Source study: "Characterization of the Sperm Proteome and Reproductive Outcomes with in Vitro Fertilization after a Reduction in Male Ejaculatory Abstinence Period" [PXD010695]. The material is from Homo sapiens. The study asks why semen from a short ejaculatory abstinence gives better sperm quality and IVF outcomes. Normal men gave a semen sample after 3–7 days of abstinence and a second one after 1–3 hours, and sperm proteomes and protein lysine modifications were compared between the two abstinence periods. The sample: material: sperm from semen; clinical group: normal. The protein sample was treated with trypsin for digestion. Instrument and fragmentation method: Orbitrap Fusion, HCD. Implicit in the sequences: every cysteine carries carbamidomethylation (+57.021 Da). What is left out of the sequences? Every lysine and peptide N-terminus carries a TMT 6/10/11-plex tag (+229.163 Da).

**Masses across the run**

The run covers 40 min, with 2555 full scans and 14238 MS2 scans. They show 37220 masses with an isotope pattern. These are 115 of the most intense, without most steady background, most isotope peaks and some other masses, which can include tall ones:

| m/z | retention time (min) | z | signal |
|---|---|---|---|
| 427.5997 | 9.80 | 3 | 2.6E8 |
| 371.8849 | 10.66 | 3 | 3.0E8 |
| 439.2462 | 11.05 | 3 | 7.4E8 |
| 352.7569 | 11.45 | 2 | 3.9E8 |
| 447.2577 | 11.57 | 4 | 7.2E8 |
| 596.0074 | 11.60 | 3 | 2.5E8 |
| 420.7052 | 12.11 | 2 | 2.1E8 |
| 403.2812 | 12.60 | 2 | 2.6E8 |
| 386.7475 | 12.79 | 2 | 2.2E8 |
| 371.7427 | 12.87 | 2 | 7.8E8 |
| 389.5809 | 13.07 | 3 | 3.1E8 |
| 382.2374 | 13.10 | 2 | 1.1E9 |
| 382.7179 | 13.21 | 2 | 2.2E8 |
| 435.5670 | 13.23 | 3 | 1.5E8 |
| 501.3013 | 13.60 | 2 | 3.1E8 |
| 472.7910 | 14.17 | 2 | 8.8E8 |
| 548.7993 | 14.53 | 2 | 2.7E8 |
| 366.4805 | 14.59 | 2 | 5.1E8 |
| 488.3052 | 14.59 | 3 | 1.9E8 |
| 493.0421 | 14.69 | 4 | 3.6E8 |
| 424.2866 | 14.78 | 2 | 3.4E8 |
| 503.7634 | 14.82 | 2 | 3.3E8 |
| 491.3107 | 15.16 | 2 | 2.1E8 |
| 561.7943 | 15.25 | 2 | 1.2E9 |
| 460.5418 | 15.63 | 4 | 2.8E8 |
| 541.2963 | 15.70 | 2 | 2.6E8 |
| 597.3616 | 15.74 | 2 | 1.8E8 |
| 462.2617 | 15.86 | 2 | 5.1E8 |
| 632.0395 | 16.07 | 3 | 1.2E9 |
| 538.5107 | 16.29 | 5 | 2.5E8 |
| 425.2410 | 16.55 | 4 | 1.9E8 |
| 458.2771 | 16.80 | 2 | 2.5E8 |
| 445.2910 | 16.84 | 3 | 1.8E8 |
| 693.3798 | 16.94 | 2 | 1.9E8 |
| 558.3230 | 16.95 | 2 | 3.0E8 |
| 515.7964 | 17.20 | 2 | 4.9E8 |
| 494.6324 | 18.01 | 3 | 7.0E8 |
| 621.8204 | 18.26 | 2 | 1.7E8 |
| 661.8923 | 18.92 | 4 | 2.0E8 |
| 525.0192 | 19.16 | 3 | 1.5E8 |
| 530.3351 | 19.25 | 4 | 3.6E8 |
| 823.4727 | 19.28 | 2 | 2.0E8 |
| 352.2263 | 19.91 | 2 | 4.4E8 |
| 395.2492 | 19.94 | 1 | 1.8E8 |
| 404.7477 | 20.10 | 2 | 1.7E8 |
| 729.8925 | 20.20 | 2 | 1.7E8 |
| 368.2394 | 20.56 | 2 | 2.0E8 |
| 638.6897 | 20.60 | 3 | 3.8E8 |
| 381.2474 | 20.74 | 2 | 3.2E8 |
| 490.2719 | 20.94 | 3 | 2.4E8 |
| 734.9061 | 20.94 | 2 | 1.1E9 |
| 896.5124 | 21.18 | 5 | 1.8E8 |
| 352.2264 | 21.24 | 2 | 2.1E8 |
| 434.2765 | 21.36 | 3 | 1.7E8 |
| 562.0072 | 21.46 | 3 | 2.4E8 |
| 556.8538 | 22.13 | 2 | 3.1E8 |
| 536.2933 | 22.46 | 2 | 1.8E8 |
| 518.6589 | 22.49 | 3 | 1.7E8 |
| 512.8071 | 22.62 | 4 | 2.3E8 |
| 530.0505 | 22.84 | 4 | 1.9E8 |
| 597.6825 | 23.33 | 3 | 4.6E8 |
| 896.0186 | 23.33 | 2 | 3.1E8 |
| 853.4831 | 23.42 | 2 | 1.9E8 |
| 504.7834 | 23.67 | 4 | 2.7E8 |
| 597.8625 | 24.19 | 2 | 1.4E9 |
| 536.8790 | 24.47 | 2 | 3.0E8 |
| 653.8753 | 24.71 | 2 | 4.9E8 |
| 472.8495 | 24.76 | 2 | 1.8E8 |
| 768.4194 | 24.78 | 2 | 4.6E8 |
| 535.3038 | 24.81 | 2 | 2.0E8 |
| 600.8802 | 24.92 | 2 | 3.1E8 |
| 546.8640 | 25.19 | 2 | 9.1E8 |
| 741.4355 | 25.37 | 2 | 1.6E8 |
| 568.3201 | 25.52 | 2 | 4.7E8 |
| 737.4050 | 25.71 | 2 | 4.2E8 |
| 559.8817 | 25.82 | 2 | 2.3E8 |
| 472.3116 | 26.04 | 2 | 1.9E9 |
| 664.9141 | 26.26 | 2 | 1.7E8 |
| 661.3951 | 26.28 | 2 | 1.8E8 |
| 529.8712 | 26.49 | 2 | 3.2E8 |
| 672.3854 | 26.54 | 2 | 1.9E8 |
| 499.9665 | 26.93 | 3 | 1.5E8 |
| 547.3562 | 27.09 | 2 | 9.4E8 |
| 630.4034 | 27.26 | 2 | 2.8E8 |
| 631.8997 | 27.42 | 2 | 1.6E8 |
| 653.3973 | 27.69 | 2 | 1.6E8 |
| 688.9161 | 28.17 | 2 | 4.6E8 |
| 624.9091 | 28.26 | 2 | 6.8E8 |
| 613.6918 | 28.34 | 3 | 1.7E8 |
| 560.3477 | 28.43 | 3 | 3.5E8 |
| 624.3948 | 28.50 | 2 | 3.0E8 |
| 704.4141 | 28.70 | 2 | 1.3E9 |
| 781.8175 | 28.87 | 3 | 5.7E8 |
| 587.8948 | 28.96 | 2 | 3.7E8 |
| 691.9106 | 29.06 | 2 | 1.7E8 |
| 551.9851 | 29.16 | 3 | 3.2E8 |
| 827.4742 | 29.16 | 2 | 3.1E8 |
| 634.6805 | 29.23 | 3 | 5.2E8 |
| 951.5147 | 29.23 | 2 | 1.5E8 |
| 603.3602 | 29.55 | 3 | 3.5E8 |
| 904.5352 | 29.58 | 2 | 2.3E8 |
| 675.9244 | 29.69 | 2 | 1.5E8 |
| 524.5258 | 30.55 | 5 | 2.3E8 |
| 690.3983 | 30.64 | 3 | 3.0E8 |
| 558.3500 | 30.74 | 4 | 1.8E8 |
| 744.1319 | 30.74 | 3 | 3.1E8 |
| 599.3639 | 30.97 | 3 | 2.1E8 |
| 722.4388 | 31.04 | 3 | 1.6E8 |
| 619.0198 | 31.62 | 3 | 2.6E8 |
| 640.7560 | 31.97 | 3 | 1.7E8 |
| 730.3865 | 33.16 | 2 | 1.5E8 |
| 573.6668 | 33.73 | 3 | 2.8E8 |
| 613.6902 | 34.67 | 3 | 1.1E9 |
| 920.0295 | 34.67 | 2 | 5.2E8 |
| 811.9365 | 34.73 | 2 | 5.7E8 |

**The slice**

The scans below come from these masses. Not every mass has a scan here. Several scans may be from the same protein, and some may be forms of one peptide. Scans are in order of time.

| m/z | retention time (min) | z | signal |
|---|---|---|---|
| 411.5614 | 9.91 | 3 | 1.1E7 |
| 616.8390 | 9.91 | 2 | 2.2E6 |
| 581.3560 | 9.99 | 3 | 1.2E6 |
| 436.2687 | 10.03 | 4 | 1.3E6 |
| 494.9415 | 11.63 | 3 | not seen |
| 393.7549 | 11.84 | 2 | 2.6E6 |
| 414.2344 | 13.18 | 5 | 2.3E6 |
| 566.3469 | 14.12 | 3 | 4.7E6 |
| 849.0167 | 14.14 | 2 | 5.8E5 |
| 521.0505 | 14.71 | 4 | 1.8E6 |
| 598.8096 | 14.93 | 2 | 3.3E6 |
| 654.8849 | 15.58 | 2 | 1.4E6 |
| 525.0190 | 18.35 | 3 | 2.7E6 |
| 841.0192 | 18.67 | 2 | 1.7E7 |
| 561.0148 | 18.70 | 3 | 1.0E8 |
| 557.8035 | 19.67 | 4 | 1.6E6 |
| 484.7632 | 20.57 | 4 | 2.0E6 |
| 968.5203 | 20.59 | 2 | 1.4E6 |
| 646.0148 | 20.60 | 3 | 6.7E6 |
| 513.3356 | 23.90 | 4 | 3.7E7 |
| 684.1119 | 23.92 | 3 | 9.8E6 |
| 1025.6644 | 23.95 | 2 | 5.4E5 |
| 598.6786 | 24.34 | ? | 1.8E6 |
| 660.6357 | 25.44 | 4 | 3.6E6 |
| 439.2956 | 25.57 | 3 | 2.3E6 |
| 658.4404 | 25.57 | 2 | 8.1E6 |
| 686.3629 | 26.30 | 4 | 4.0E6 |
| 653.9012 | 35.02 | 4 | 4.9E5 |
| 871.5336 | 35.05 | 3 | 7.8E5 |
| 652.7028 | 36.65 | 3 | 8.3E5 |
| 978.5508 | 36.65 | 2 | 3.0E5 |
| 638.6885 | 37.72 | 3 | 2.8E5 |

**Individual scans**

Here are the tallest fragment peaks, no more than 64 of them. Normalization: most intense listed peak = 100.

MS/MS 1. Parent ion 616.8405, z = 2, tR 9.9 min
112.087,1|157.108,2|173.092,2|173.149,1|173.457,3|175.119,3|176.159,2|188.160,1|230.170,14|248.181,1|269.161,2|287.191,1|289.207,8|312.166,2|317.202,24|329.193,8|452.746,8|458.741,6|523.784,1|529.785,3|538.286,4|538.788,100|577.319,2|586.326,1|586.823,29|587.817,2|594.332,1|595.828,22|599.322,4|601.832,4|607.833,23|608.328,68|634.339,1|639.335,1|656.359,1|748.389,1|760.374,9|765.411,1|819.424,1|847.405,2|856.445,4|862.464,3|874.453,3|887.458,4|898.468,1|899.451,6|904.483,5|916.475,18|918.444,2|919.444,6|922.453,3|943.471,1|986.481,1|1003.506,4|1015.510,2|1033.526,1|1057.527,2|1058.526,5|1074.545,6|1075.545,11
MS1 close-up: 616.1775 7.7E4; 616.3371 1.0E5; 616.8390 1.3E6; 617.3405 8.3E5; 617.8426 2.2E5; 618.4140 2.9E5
Ion assignments: 175.119 = y1, 329.193 = y3, 656.359 = y7, 819.424 = y8, 916.475 = y9, 458.741 = y9^2, 317.202 = b1, 577.319 = b3, 634.339 = b4, 748.389 = b6, 904.483 = b7, 452.746 = b7^2, 529.785 = b9^2, 157.108 = y1-18, 312.166 = y3-17, 639.335 = y7-17, 899.451 = y9-17, 887.458 = b7-17, 289.207 = a1, 607.833 = prec-18^2, 608.328 = prec-17^2, 112.087 = R-17 immonium, 230.170 = tag ion
Call: SPYGGGRPGR
P(correct): 0.99

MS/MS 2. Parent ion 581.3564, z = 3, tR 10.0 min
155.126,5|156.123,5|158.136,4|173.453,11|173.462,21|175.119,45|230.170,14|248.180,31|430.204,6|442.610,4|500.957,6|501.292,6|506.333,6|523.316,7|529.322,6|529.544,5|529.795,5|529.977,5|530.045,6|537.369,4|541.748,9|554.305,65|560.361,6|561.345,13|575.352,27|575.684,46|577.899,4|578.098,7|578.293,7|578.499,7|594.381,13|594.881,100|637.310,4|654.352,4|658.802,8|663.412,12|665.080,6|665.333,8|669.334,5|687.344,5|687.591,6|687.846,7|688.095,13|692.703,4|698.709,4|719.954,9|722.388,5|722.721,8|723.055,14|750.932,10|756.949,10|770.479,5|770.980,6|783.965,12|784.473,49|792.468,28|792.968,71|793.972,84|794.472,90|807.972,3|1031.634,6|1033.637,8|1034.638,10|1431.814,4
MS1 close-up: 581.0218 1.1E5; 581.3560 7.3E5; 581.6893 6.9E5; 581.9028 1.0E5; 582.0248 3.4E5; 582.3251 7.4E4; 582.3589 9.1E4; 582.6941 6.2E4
Ion assignments: 175.119 = y1, 554.305 = y4, 669.334 = y5, 537.369 = b3^2, 594.881 = b4^2, 663.412 = b5^2, 719.954 = b6^2, 784.473 = b7^2, 575.352 = prec-18^3, 575.684 = prec-17^3, 230.170 = tag ion
Call: KKEDHLER
P(correct): 0.95

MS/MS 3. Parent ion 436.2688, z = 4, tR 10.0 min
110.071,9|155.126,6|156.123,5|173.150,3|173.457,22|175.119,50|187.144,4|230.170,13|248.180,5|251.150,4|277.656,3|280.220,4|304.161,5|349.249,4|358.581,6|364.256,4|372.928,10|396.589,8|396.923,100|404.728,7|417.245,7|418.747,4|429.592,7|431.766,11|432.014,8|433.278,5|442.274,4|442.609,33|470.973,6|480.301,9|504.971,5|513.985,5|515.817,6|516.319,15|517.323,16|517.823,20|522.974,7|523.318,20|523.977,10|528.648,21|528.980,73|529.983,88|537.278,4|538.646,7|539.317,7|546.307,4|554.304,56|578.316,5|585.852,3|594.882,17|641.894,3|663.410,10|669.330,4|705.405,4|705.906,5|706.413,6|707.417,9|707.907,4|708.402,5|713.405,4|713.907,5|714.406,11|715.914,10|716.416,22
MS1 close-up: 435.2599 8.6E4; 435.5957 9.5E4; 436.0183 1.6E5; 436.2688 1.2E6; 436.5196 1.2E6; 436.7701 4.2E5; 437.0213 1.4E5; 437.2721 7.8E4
The same neutral mass as scan 2, at another charge and at about the same time. Shared peaks include that scan's b4^2, b5^2, y1, y4 and y5.
Ion assignments: 175.119 = y1, 304.161 = y2, 417.245 = y3, 554.304 = y4, 277.656 = y4^2, 669.330 = y5, 578.316 = y7^2, 358.581 = b3^3, 594.882 = b4^2, 396.923 = b4^3, 663.410 = b5^2, 442.609 = b5^3, 480.301 = b6^3, 523.318 = b7^3, 537.278 = y4-17, 431.766 = prec-18^4, 432.014 = prec-17^4, 251.150 = int. HL, 110.071 = H immonium, 230.170 = tag ion
Call: KKEDHLER
P(correct): 0.99

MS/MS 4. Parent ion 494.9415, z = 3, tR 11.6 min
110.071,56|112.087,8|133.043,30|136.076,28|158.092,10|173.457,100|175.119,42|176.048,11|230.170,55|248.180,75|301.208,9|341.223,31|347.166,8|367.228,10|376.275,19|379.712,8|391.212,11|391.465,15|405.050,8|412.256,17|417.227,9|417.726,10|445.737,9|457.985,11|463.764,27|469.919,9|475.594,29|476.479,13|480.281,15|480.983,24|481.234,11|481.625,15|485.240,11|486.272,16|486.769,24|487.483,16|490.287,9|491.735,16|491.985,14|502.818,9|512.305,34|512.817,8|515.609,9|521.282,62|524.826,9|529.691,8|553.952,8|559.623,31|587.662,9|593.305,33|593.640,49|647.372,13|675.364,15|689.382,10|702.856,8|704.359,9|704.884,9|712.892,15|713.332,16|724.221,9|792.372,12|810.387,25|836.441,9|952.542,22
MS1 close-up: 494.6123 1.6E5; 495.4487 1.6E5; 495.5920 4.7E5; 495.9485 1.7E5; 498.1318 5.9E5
Ion assignments: nothing assigned
Call: no peptide assigned

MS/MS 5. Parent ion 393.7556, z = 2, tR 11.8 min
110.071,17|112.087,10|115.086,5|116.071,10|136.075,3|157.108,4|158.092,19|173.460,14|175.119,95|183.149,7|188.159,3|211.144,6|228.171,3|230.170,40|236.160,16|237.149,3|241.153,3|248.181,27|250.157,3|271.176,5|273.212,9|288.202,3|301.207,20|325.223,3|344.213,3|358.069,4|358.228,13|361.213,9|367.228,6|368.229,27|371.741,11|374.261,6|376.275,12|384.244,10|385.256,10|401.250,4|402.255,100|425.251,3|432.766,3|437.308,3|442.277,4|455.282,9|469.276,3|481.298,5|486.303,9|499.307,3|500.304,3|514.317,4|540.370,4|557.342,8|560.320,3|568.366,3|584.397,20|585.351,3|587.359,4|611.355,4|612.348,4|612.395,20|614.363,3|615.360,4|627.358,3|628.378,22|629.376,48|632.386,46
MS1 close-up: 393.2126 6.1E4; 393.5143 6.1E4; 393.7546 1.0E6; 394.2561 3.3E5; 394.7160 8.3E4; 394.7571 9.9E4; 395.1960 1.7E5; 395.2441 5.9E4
Ion assignments: nothing assigned
Call: unknown

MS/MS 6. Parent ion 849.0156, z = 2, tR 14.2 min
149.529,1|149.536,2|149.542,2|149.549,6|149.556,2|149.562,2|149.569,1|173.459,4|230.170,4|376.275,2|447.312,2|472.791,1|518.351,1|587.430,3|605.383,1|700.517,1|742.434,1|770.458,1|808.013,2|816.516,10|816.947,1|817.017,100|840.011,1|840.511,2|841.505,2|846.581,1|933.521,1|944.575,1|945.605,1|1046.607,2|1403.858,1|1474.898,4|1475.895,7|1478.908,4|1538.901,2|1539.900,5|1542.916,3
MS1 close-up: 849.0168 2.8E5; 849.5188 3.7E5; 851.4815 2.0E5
Ion assignments: 376.275 = y1, 447.312 = y2, 518.351 = y3, 605.383 = y4, 587.430 = b1, 700.517 = b2, 945.605 = b5, 933.521 = y8-64, 1046.607 = y9-64, 817.017 = prec-64^2, 840.011 = prec-18^2, 840.511 = prec-17^2, 230.170 = tag ion
Call: KLSSAM(ox)SAAK
P(correct): 0.90

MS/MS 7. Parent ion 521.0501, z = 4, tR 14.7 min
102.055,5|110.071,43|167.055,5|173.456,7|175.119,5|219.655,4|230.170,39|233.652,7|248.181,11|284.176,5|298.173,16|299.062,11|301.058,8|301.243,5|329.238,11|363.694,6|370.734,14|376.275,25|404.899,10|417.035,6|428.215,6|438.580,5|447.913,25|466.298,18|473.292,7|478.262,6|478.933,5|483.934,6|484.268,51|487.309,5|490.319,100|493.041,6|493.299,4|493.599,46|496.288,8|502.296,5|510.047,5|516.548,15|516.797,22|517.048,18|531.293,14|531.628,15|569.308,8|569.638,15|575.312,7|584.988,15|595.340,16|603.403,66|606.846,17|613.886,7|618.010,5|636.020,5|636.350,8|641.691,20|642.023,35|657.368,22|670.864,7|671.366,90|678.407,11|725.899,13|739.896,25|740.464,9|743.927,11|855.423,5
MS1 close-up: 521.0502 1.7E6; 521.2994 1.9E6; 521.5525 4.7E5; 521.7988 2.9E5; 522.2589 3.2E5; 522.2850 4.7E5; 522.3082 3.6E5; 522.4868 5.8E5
Ion assignments: 376.275 = y1, 490.319 = y2, 603.403 = y3, 740.464 = y4, 370.734 = y4^2, 613.886 = y6^2, 678.407 = y7^2, 743.927 = y8^2, 496.288 = y8^3, 584.988 = y10^3, 329.238 = b1, 466.298 = b2, 233.652 = b2^2, 595.340 = b3, 298.173 = b3^2, 363.694 = b4^2, 855.423 = b5, 428.215 = b5^2, 606.846 = b6^2, 404.899 = b6^3, 671.366 = b7^2, 447.913 = b7^3, 739.896 = b8^2, 493.599 = b8^3, 531.293 = b9^3, 569.308 = b10^3, 473.292 = y2-17, 301.243 = a1, 516.548 = prec-18^4, 516.797 = prec-17^4, 487.309 = int. EK, 102.055 = E immonium, 110.071 = H immonium, 230.170 = tag ion, 517.048 = prec-17^4 M+1, 531.628 = b9^3 M+1, 569.638 = b10^3 M+1
Call: VHEMEKEHLNK
P(correct): 0.99

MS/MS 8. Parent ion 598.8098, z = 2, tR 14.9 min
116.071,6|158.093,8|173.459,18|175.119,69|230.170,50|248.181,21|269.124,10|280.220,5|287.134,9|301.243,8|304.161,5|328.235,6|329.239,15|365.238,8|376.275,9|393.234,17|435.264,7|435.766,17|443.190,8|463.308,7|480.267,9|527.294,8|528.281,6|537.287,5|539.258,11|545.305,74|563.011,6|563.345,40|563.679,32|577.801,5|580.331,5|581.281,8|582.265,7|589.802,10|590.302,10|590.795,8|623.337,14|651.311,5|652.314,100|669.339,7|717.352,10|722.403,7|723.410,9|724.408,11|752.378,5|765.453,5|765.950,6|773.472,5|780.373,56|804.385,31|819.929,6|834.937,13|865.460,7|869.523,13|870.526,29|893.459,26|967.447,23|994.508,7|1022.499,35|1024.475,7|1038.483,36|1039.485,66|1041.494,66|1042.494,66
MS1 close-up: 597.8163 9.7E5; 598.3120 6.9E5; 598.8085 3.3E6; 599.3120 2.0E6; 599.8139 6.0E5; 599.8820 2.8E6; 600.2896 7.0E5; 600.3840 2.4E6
Ion assignments: 175.119 = y1, 304.161 = y2, 545.305 = y4, 717.352 = y6, 804.385 = y7, 393.234 = b1, 480.267 = b2, 537.287 = b3, 652.314 = b4, 780.373 = b5, 893.459 = b6, 1022.499 = b7, 158.093 = y1-17, 287.134 = y2-17, 527.294 = y4-18, 528.281 = y4-17, 365.238 = a1, 752.378 = a5, 865.460 = a6, 994.508 = a7, 589.802 = prec-18^2, 230.170 = tag ion, 590.302 = prec-18^2 M+1
Call: YSGDQLER
P(correct): 0.99

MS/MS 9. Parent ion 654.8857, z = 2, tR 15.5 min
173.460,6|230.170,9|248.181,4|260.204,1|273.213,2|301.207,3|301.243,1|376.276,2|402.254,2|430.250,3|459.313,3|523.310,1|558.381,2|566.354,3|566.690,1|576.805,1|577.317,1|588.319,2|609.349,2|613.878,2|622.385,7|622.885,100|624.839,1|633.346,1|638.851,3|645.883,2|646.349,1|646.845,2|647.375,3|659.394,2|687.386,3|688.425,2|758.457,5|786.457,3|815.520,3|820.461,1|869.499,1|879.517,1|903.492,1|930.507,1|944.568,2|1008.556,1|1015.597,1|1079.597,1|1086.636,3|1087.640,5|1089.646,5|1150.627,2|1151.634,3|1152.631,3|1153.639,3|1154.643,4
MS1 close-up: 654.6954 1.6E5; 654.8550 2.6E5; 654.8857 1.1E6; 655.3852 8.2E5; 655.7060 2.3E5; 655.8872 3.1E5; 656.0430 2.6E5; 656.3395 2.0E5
Ion assignments: 376.276 = y1, 523.310 = y2, 622.385 = y3, 879.517 = y6, 1008.556 = y7, 301.207 = b1, 430.250 = b2, 588.319 = b4, 687.386 = b5, 786.457 = b6, 459.313 = y2-64, 558.381 = y3-64, 815.520 = y6-64, 273.213 = a1, 402.254 = a2, 659.394 = a5, 758.457 = a6, 622.885 = prec-64^2, 645.883 = prec-18^2, 230.170 = tag ion
Call: AEGTVVM(ox)K
P(correct): 0.90

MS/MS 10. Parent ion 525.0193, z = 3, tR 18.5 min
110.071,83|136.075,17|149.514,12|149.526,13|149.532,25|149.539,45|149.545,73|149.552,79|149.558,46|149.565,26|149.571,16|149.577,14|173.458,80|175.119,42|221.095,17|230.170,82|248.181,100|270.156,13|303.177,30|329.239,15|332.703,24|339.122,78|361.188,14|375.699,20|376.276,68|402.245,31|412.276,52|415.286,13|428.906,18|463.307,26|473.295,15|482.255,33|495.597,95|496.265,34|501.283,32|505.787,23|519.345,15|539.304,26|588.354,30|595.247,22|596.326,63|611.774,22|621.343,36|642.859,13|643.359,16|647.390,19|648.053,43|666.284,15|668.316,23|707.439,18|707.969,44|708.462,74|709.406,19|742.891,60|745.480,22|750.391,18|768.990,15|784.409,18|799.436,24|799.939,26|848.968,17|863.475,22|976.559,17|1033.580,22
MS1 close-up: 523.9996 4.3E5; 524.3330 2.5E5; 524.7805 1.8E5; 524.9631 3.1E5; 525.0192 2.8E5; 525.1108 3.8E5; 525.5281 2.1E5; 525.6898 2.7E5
Ion assignments: 376.276 = y1, 745.480 = y5, 519.345 = prec-17^3, 230.170 = tag ion
Call: KQIAGLQK
P(correct): 0.85
Competing matches: other, probability 0.15

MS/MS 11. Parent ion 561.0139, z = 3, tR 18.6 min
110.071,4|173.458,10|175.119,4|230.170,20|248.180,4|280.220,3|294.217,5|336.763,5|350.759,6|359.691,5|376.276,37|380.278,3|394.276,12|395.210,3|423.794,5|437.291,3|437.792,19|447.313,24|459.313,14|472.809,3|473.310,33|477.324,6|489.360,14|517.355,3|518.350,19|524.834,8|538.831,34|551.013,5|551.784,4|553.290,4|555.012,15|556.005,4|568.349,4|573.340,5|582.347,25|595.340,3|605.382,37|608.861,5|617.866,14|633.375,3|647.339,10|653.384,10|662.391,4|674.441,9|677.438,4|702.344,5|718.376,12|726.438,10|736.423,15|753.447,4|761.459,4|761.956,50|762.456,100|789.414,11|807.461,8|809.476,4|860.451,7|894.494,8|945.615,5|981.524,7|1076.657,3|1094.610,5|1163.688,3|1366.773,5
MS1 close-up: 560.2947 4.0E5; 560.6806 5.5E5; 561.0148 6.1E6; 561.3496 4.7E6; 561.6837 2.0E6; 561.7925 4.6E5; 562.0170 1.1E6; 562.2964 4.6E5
Against scan 6, this peptide measures about 16.00 Da lighter. The peaks in common include that scan's b5, y1, y2, y3 and y4.
Ion assignments: 376.276 = y1, 447.313 = y2, 518.350 = y3, 605.382 = y4, 736.423 = y5, 807.461 = y6, 894.494 = y7, 981.524 = y8, 1094.610 = y9, 294.217 = b1^2, 350.759 = b2^2, 394.276 = b3^2, 437.792 = b4^2, 945.615 = b5, 473.310 = b5^2, 1076.657 = b6, 538.831 = b6^2, 1163.688 = b7, 582.347 = b7^2, 617.866 = b8^2, 653.384 = b9^2, 573.340 = b7-18^2, 608.861 = b8-18^2, 555.012 = prec-18^3, 230.170 = tag ion
Call: KLSSAMSAAK
P(correct): 0.99

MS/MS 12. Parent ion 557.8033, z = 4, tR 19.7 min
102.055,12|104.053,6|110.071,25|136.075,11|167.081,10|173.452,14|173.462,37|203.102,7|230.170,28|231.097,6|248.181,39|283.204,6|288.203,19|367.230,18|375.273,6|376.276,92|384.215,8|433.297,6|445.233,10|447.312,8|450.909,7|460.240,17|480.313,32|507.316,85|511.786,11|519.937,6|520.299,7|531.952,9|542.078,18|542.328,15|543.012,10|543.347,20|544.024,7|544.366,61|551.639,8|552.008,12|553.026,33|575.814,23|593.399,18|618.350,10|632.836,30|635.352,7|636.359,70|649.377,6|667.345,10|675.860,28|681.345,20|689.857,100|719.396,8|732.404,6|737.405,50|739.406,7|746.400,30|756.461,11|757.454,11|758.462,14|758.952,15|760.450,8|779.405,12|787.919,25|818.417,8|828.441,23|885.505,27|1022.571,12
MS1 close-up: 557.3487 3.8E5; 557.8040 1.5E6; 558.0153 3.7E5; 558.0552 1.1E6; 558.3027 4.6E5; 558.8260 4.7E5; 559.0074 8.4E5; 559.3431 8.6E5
Ion assignments: 376.276 = y1, 507.316 = y2, 636.359 = y3, 737.405 = y4, 367.230 = b1, 480.313 = b2, 593.399 = b3, 756.461 = b4, 885.505 = b5, 1022.571 = b6, 511.786 = b6^2, 575.814 = b7^2, 384.215 = b7^3, 632.836 = b8^2, 689.857 = b9^2, 460.240 = b9^3, 746.400 = b10^2, 618.350 = y3-18, 719.396 = y4-18, 681.345 = b9-17^2, 787.919 = b11-18^2, 203.102 = int. TE-28, 231.097 = int. TE, 102.055 = E immonium, 104.053 = M immonium, 110.071 = H immonium, 136.075 = Y immonium, 230.170 = tag ion
Call: HLLYEHQNNLTEMK
P(correct): 0.99

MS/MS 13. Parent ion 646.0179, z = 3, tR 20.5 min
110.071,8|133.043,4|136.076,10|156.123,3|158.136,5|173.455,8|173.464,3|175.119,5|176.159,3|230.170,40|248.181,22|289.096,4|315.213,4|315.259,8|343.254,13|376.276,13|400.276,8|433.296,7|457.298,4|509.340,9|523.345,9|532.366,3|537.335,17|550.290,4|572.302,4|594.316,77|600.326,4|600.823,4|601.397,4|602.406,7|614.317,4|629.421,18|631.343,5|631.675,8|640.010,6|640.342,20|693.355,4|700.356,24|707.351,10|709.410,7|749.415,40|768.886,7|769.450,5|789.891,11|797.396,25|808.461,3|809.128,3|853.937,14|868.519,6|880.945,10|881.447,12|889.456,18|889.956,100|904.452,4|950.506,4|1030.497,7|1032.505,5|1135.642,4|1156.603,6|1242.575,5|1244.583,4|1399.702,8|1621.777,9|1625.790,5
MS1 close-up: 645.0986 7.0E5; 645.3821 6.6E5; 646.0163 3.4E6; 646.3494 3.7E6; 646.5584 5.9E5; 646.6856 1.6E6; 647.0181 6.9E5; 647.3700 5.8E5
Ion assignments: nothing assigned
Call: unknown

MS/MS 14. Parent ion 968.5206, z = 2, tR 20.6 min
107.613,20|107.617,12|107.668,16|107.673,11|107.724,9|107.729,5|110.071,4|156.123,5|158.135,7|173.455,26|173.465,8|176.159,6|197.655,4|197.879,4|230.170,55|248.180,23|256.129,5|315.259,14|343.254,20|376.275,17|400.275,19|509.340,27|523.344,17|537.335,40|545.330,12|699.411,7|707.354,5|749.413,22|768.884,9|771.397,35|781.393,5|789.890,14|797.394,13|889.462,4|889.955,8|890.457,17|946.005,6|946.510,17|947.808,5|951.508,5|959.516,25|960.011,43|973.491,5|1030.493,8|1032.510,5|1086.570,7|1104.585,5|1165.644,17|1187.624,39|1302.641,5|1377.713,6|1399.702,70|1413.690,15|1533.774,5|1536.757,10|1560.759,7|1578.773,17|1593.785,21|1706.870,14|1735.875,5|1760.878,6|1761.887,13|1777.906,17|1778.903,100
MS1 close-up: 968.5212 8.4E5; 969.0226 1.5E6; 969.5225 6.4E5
Ion assignments: 376.275 = y1, 523.344 = y2, 973.491 = y6, 1086.570 = y7, 1187.624 = y8, 1302.641 = y9, 1399.702 = y10, 1536.757 = y11, 768.884 = y11^2, 1593.785 = y12, 797.394 = y12^2, 343.254 = b1, 400.275 = b2, 537.335 = b3, 749.413 = b5, 1413.690 = b11, 707.354 = b11^2, 1560.759 = b12, 315.259 = a1, 509.340 = a3, 959.516 = prec-18^2, 960.011 = prec-17^2, 110.071 = H immonium, 230.170 = tag ion
Call: LGHPDTLNQGEFK with a sodium ion in place of a proton (+21.982 Da) (unlocalised)
P(correct): 0.90

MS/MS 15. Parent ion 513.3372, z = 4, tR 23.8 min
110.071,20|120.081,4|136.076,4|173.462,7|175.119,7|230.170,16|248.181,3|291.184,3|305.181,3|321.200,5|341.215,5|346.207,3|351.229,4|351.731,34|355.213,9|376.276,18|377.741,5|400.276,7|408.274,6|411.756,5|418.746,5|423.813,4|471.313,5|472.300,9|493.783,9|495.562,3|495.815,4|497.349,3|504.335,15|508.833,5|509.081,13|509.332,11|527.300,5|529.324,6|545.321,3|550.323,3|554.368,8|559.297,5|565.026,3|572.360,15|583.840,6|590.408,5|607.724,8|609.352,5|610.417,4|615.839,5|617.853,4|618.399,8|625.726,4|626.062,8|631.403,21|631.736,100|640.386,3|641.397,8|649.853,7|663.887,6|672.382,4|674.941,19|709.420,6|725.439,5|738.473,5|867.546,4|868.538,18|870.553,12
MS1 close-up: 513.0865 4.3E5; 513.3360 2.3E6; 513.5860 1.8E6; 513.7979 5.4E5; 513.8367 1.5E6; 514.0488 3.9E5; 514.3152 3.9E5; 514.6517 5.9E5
Ion assignments: 376.276 = y1, 423.813 = y3^2, 497.349 = y4^2, 554.368 = y5^2, 618.399 = y6^2, 674.941 = y7^2, 351.731 = b2^2, 408.274 = b3^2, 472.300 = b4^2, 529.324 = b5^2, 508.833 = prec-18^4, 509.081 = prec-17^4, 120.081 = F immonium, 230.170 = tag ion, 509.332 = prec-17^4 M+1
Call: KDLQNFLKK
P(correct): 0.99

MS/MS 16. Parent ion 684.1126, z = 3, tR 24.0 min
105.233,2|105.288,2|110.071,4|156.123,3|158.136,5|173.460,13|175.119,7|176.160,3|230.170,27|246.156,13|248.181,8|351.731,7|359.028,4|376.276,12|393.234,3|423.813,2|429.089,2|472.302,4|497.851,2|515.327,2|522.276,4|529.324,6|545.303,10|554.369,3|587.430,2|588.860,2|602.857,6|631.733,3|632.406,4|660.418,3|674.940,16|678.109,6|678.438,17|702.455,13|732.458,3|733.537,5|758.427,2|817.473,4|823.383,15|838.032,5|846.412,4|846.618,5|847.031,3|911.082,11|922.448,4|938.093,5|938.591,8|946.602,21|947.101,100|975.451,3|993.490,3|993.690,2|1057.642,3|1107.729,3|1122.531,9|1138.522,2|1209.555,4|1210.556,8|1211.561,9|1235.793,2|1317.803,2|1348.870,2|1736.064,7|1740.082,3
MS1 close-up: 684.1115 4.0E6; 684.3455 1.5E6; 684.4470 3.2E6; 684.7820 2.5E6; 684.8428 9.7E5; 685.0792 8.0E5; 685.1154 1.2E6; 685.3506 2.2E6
The same neutral mass as scan 15, in a different charge state and at about the same time. Recurring here: that scan's b2^2, b4^2, b5^2, y1, y3^2, y5^2 and y7^2.
Ion assignments: 376.276 = y1, 733.537 = y2, 846.618 = y3, 423.813 = y3^2, 993.690 = y4, 1107.729 = y5, 554.369 = y5^2, 1235.793 = y6, 1348.870 = y7, 674.940 = y7^2, 732.458 = y8^2, 587.430 = b1, 702.455 = b2, 351.731 = b2^2, 472.302 = b4^2, 1057.642 = b5, 529.324 = b5^2, 602.857 = b6^2, 1317.803 = b7, 838.032 = b8^2, 678.109 = prec-18^3, 678.438 = prec-17^3, 230.170 = tag ion
Call: KDLQNFLKK
P(correct): 0.99

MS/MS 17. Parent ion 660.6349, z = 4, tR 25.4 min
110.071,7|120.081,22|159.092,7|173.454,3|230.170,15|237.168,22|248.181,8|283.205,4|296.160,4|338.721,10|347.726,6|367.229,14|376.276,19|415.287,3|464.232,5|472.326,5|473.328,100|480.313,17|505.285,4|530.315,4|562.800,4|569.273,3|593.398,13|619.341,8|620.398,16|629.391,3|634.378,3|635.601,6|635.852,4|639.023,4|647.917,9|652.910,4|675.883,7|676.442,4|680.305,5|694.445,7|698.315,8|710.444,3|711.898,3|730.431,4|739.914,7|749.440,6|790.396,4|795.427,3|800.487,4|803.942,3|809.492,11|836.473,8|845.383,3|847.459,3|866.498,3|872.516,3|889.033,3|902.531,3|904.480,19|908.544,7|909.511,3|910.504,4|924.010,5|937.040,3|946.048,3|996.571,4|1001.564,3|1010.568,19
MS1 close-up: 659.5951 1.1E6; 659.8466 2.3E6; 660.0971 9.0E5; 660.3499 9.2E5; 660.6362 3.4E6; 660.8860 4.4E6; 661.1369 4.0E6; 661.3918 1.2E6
Ion assignments: 376.276 = y1, 473.328 = y2, 237.168 = y2^2, 620.398 = y3, 749.440 = y4, 836.473 = y5, 866.498 = y11^2, 924.010 = y12^2, 367.229 = b1, 480.313 = b2, 593.398 = b3, 694.445 = b4, 347.726 = b4^2, 908.544 = b6, 710.444 = b9^2, 809.492 = b11^2, 902.531 = b12^2, 946.048 = b13^2, 1010.568 = b14^2, 676.442 = b4-18, 338.721 = b4-18^2, 652.910 = b8-18^2, 800.487 = b11-18^2, 937.040 = b13-18^2, 1001.564 = b14-18^2, 296.160 = int. PPT, 415.287 = int. GK, 530.315 = int. DGK, 569.273 = int. PPTWS, 698.315 = int. PPTWSE, 110.071 = H immonium, 120.081 = F immonium, 159.092 = W immonium, 230.170 = tag ion
Call: HIITVDGKPPTWSEFPK
P(correct): 0.99

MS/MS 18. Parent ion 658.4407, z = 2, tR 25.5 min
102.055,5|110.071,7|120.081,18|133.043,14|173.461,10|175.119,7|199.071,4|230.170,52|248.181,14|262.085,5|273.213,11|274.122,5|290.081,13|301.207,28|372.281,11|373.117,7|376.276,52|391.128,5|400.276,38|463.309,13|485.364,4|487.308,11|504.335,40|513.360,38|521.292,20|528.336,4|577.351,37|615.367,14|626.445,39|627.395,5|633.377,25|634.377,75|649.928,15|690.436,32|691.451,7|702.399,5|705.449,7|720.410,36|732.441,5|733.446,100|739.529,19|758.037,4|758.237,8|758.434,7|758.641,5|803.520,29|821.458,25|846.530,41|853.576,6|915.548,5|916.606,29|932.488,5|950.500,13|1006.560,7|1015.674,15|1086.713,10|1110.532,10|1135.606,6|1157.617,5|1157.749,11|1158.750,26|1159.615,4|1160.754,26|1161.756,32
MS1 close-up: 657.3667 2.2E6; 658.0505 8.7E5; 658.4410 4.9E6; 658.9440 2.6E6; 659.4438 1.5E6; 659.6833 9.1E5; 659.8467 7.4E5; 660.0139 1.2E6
Ion assignments: 376.276 = y1, 463.309 = y2, 577.351 = y3, 690.436 = y4, 803.520 = y5, 916.606 = y6, 1015.674 = y7, 301.207 = b1, 400.276 = b2, 513.360 = b3, 626.445 = b4, 739.529 = b5, 853.576 = b6, 273.213 = a1, 372.281 = a2, 485.364 = a3, 649.928 = prec-17^2, 230.170 = tag ion
Call: AVLLINSK
P(correct): 0.99

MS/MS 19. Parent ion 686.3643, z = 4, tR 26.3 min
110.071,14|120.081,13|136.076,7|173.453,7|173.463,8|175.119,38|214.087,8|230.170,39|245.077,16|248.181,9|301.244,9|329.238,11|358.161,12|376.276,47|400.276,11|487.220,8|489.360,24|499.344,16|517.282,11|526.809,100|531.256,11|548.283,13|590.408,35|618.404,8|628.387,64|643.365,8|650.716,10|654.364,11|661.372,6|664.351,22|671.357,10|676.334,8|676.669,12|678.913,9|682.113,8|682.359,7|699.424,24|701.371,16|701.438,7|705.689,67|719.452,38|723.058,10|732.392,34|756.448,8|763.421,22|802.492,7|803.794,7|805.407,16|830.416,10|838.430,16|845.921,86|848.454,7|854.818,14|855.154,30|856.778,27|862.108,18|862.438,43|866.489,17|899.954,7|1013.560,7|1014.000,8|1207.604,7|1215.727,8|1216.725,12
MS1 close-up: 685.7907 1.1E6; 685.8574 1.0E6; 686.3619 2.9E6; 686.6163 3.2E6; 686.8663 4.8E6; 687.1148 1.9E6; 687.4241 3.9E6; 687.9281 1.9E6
Ion assignments: 175.119 = y1, 548.283 = y4, 526.809 = y6^2, 701.371 = y9^2, 830.416 = y11^2, 705.689 = y15^3, 1207.604 = y18^2, 805.407 = y18^3, 329.238 = b1, 400.276 = b2, 499.344 = b3, 628.387 = b4, 699.424 = b5, 671.357 = b10^2, 845.921 = b13^2, 732.392 = b15^3, 856.778 = b18^3, 531.256 = y4-17, 899.954 = y12-17^2, 1014.000 = y14-17^2, 301.244 = a1, 682.113 = prec-17^4, 120.081 = F immonium, 136.076 = Y immonium, 230.170 = tag ion, 682.359 = prec-17^4 M+1
Call: VAVEAPMREEYADFKPFER
P(correct): 0.99

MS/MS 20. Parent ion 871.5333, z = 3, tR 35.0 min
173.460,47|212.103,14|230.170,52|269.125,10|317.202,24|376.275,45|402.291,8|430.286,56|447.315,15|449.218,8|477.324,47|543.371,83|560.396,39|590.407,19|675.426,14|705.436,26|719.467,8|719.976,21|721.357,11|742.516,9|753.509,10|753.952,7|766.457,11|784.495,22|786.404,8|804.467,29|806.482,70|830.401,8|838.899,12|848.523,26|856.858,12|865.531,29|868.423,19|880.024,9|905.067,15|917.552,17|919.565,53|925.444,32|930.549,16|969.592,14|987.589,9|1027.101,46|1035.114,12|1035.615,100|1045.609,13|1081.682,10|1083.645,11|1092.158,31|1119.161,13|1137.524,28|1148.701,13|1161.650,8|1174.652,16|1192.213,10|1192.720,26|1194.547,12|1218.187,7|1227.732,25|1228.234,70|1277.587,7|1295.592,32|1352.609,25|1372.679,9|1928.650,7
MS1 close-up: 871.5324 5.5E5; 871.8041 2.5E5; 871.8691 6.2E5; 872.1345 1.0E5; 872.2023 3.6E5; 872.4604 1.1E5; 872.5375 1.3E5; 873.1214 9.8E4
Ion assignments: 376.275 = y1, 447.315 = y2, 560.396 = y3, 675.426 = y4, 804.467 = y5, 917.552 = y6, 1045.609 = y7, 1174.652 = y8, 766.457 = y9^2, 880.024 = y11^2, 930.549 = y12^2, 1035.615 = y14^2, 1092.158 = y15^2, 1148.701 = y16^2, 317.202 = b1, 430.286 = b2, 543.371 = b3, 753.509 = b5, 1081.682 = b8, 719.976 = b9^2, 784.495 = b10^2, 848.523 = b11^2, 905.067 = b12^2, 969.592 = b13^2, 1027.101 = b14^2, 1083.645 = b15^2, 1119.161 = b16^2, 402.291 = a2, 865.531 = prec-18^3, 230.170 = tag ion
Call: SILPITNIKEQIEDLAK
P(correct): 0.99

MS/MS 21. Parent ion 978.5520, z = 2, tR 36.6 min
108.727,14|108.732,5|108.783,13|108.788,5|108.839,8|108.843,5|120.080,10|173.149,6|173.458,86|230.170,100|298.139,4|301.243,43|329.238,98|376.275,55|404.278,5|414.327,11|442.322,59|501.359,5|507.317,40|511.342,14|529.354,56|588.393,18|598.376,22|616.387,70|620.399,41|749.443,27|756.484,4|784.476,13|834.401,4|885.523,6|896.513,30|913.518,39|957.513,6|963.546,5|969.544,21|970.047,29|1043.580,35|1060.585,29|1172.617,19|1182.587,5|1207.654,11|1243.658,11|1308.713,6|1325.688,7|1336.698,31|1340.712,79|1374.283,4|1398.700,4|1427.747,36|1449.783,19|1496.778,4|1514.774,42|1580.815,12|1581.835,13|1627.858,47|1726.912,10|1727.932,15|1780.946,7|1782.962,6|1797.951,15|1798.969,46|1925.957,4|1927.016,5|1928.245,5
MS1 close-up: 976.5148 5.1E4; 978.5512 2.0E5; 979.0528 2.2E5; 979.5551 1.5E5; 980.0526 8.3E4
Ion assignments: 376.275 = y1, 507.317 = y2, 620.399 = y3, 749.443 = y4, 896.513 = y5, 1043.580 = y6, 1172.617 = y7, 1243.658 = y8, 1340.712 = y9, 1427.747 = y10, 1514.774 = y11, 1627.858 = y12, 329.238 = b1, 442.322 = b2, 529.354 = b3, 616.387 = b4, 784.476 = b6, 913.518 = b7, 1060.585 = b8, 1207.654 = b9, 1336.698 = b10, 1449.783 = b11, 1580.815 = b12, 1496.778 = y11-18, 511.342 = b3-18, 598.376 = b4-18, 301.243 = a1, 414.327 = a2, 501.359 = a3, 588.393 = a4, 756.484 = a6, 885.523 = a7, 969.544 = prec-18^2, 298.139 = int. PAE, 120.080 = F immonium, 230.170 = tag ion, 970.047 = prec-18^2 M+1
Call: VLSSPAEFFELMK
P(correct): 0.99

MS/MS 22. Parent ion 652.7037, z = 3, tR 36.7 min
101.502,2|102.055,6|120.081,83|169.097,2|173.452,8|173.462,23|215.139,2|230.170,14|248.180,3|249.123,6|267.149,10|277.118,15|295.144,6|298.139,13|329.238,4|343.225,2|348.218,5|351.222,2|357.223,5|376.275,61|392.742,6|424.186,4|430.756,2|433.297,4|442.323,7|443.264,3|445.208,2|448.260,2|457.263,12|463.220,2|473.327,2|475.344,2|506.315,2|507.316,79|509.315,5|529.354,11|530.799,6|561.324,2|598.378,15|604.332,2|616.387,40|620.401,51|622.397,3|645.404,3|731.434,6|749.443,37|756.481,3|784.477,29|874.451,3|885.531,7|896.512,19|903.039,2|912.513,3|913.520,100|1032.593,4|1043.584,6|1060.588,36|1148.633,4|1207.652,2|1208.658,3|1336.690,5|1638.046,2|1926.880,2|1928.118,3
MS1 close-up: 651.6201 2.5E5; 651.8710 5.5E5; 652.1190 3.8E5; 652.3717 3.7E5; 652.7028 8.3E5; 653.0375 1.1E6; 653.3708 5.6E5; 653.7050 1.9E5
The same neutral mass as scan 21, in a different charge state and at about the same time. Shared peaks include that scan's b9, b10, y1, y2, y3, y4, y5 and y6.
Ion assignments: 376.275 = y1, 507.316 = y2, 620.401 = y3, 749.443 = y4, 896.512 = y5, 1043.584 = y6, 329.238 = b1, 442.323 = b2, 529.354 = b3, 616.387 = b4, 784.477 = b6, 913.520 = b7, 1060.588 = b8, 1207.652 = b9, 1336.690 = b10, 731.434 = y4-18, 598.378 = b4-18, 756.481 = a6, 1032.593 = a8, 169.097 = int. PA, 249.123 = int. EF-28, 267.149 = int. FF-28, 277.118 = int. EF, 295.144 = int. FF, 298.139 = int. PAE, 424.186 = int. EFF, 445.208 = int. PAEF, 102.055 = E immonium, 120.081 = F immonium, 230.170 = tag ion, 1208.658 = b9 M+1
Call: VLSSPAEFFELMK
P(correct): 0.99

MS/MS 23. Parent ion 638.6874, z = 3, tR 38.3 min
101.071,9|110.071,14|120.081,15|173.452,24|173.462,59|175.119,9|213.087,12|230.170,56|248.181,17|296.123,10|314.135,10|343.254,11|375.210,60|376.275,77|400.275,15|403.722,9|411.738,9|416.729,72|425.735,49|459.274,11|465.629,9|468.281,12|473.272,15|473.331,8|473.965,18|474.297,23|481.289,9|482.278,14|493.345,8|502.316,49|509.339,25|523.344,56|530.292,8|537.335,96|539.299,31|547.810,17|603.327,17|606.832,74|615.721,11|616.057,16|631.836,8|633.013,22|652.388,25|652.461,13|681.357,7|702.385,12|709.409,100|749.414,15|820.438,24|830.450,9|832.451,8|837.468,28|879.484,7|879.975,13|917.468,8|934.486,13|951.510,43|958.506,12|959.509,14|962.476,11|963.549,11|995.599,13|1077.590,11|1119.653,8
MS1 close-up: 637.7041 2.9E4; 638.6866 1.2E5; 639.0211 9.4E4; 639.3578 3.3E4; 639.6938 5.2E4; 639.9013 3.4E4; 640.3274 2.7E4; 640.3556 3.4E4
Relative to scan 14, this peptide measures about 21.99 Da lighter. Shared peaks include scan 14's b1, b2, b3, b5, y1 and y2. Shifted by that mass: scan 14's y6 to 951.510.
Ion assignments: 376.275 = y1, 523.344 = y2, 652.388 = y3, 709.409 = y4, 837.468 = y5, 951.510 = y6, 343.254 = b1, 400.275 = b2, 537.335 = b3, 749.414 = b5, 375.210 = b5^2, 425.735 = b6^2, 963.549 = b7, 482.278 = b7^2, 1077.590 = b8, 539.299 = b8^2, 603.327 = b9^2, 631.836 = b10^2, 820.438 = y5-17, 934.486 = y6-17, 832.451 = b6-18, 416.729 = b6-18^2, 473.272 = b7-18^2, 530.292 = b8-18^2, 509.339 = a3, 633.013 = prec-17^3, 213.087 = int. PD, 296.123 = int. PDT-18, 314.135 = int. PDT, 101.071 = Q immonium, 110.071 = H immonium, 120.081 = F immonium, 230.170 = tag ion
Call: LGHPDTLNQGEFK
P(correct): 0.99

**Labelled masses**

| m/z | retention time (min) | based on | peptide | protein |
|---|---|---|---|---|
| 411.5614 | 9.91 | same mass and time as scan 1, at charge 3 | SPYGGGRPGR | RPS9 |
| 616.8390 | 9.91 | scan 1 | SPYGGGRPGR | RPS9 |
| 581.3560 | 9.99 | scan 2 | KKEDHLER | GAS8 |
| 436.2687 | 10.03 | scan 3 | KKEDHLER | GAS8 |
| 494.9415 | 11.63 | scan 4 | no label | - |
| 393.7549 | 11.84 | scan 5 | no label | - |
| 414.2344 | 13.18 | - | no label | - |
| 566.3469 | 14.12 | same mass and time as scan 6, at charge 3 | KLSSAM(ox)SAAK | MDH1 |
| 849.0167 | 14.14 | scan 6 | KLSSAM(ox)SAAK | MDH1 |
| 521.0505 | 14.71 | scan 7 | VHEMEKEHLNK | KIF5B |
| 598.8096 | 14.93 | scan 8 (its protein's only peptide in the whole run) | YSGDQLER | BCL2L14 (rests on one peptide) |
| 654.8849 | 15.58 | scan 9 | AEGTVVM(ox)K | GAS8 |
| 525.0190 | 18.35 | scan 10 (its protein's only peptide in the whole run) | KQIAGLQK | GULP1 (rests on one peptide) |
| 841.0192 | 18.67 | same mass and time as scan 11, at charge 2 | KLSSAMSAAK | MDH1 |
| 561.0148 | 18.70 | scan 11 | KLSSAMSAAK | MDH1 |
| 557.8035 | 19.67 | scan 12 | HLLYEHQNNLTEMK | GAS8 |
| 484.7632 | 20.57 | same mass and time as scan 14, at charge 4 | LGHPDTLNQGEFK, carrying a sodium ion in place of a proton (+21.982 Da) at an undetermined site | S100A9 |
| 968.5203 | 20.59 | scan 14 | LGHPDTLNQGEFK with a sodium ion in place of a proton (+21.982 Da); the site is not settled | S100A9 |
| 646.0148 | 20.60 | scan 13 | no label | - |
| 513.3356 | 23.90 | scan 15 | KDLQNFLKK | S100A9 |
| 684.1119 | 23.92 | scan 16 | KDLQNFLKK | S100A9 |
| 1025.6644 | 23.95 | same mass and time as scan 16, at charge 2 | KDLQNFLKK | S100A9 |
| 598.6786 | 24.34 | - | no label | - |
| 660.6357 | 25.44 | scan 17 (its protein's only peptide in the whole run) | HIITVDGKPPTWSEFPK | ACSL3 (rests on one peptide) |
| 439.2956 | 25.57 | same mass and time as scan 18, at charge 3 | AVLLINSK | ARMC3 |
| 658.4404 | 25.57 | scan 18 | AVLLINSK | ARMC3 |
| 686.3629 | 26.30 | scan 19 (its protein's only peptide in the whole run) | VAVEAPMREEYADFKPFER | RTN4 (rests on one peptide) |
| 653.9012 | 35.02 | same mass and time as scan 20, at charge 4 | SILPITNIKEQIEDLAK | ARMC3 |
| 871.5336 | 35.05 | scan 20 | SILPITNIKEQIEDLAK | ARMC3 |
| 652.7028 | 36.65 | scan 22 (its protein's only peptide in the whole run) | VLSSPAEFFELMK | PGS1 (rests on one peptide) |
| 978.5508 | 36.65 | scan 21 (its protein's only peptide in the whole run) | VLSSPAEFFELMK | PGS1 (rests on one peptide) |
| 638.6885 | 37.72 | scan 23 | LGHPDTLNQGEFK | S100A9 |

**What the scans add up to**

- Scans 2, 3, 9 and 12: 3 peptides of Dynein regulatory complex subunit 4 (GAS8, O95995). These scans cover residues 104-125 and 260-267 of its 478 residues.
- Scans 14, 15, 16 and 23: 2 peptides of Protein S100-A9 (S100A9, P06702). These scans cover residues 26-38 and 43-51 of its 114 residues.
- Scans 18 and 20: 2 peptides of Armadillo repeat-containing protein 3 (ARMC3, Q5W041). These scans cover residues 600-607 and 733-749 of its 872 residues.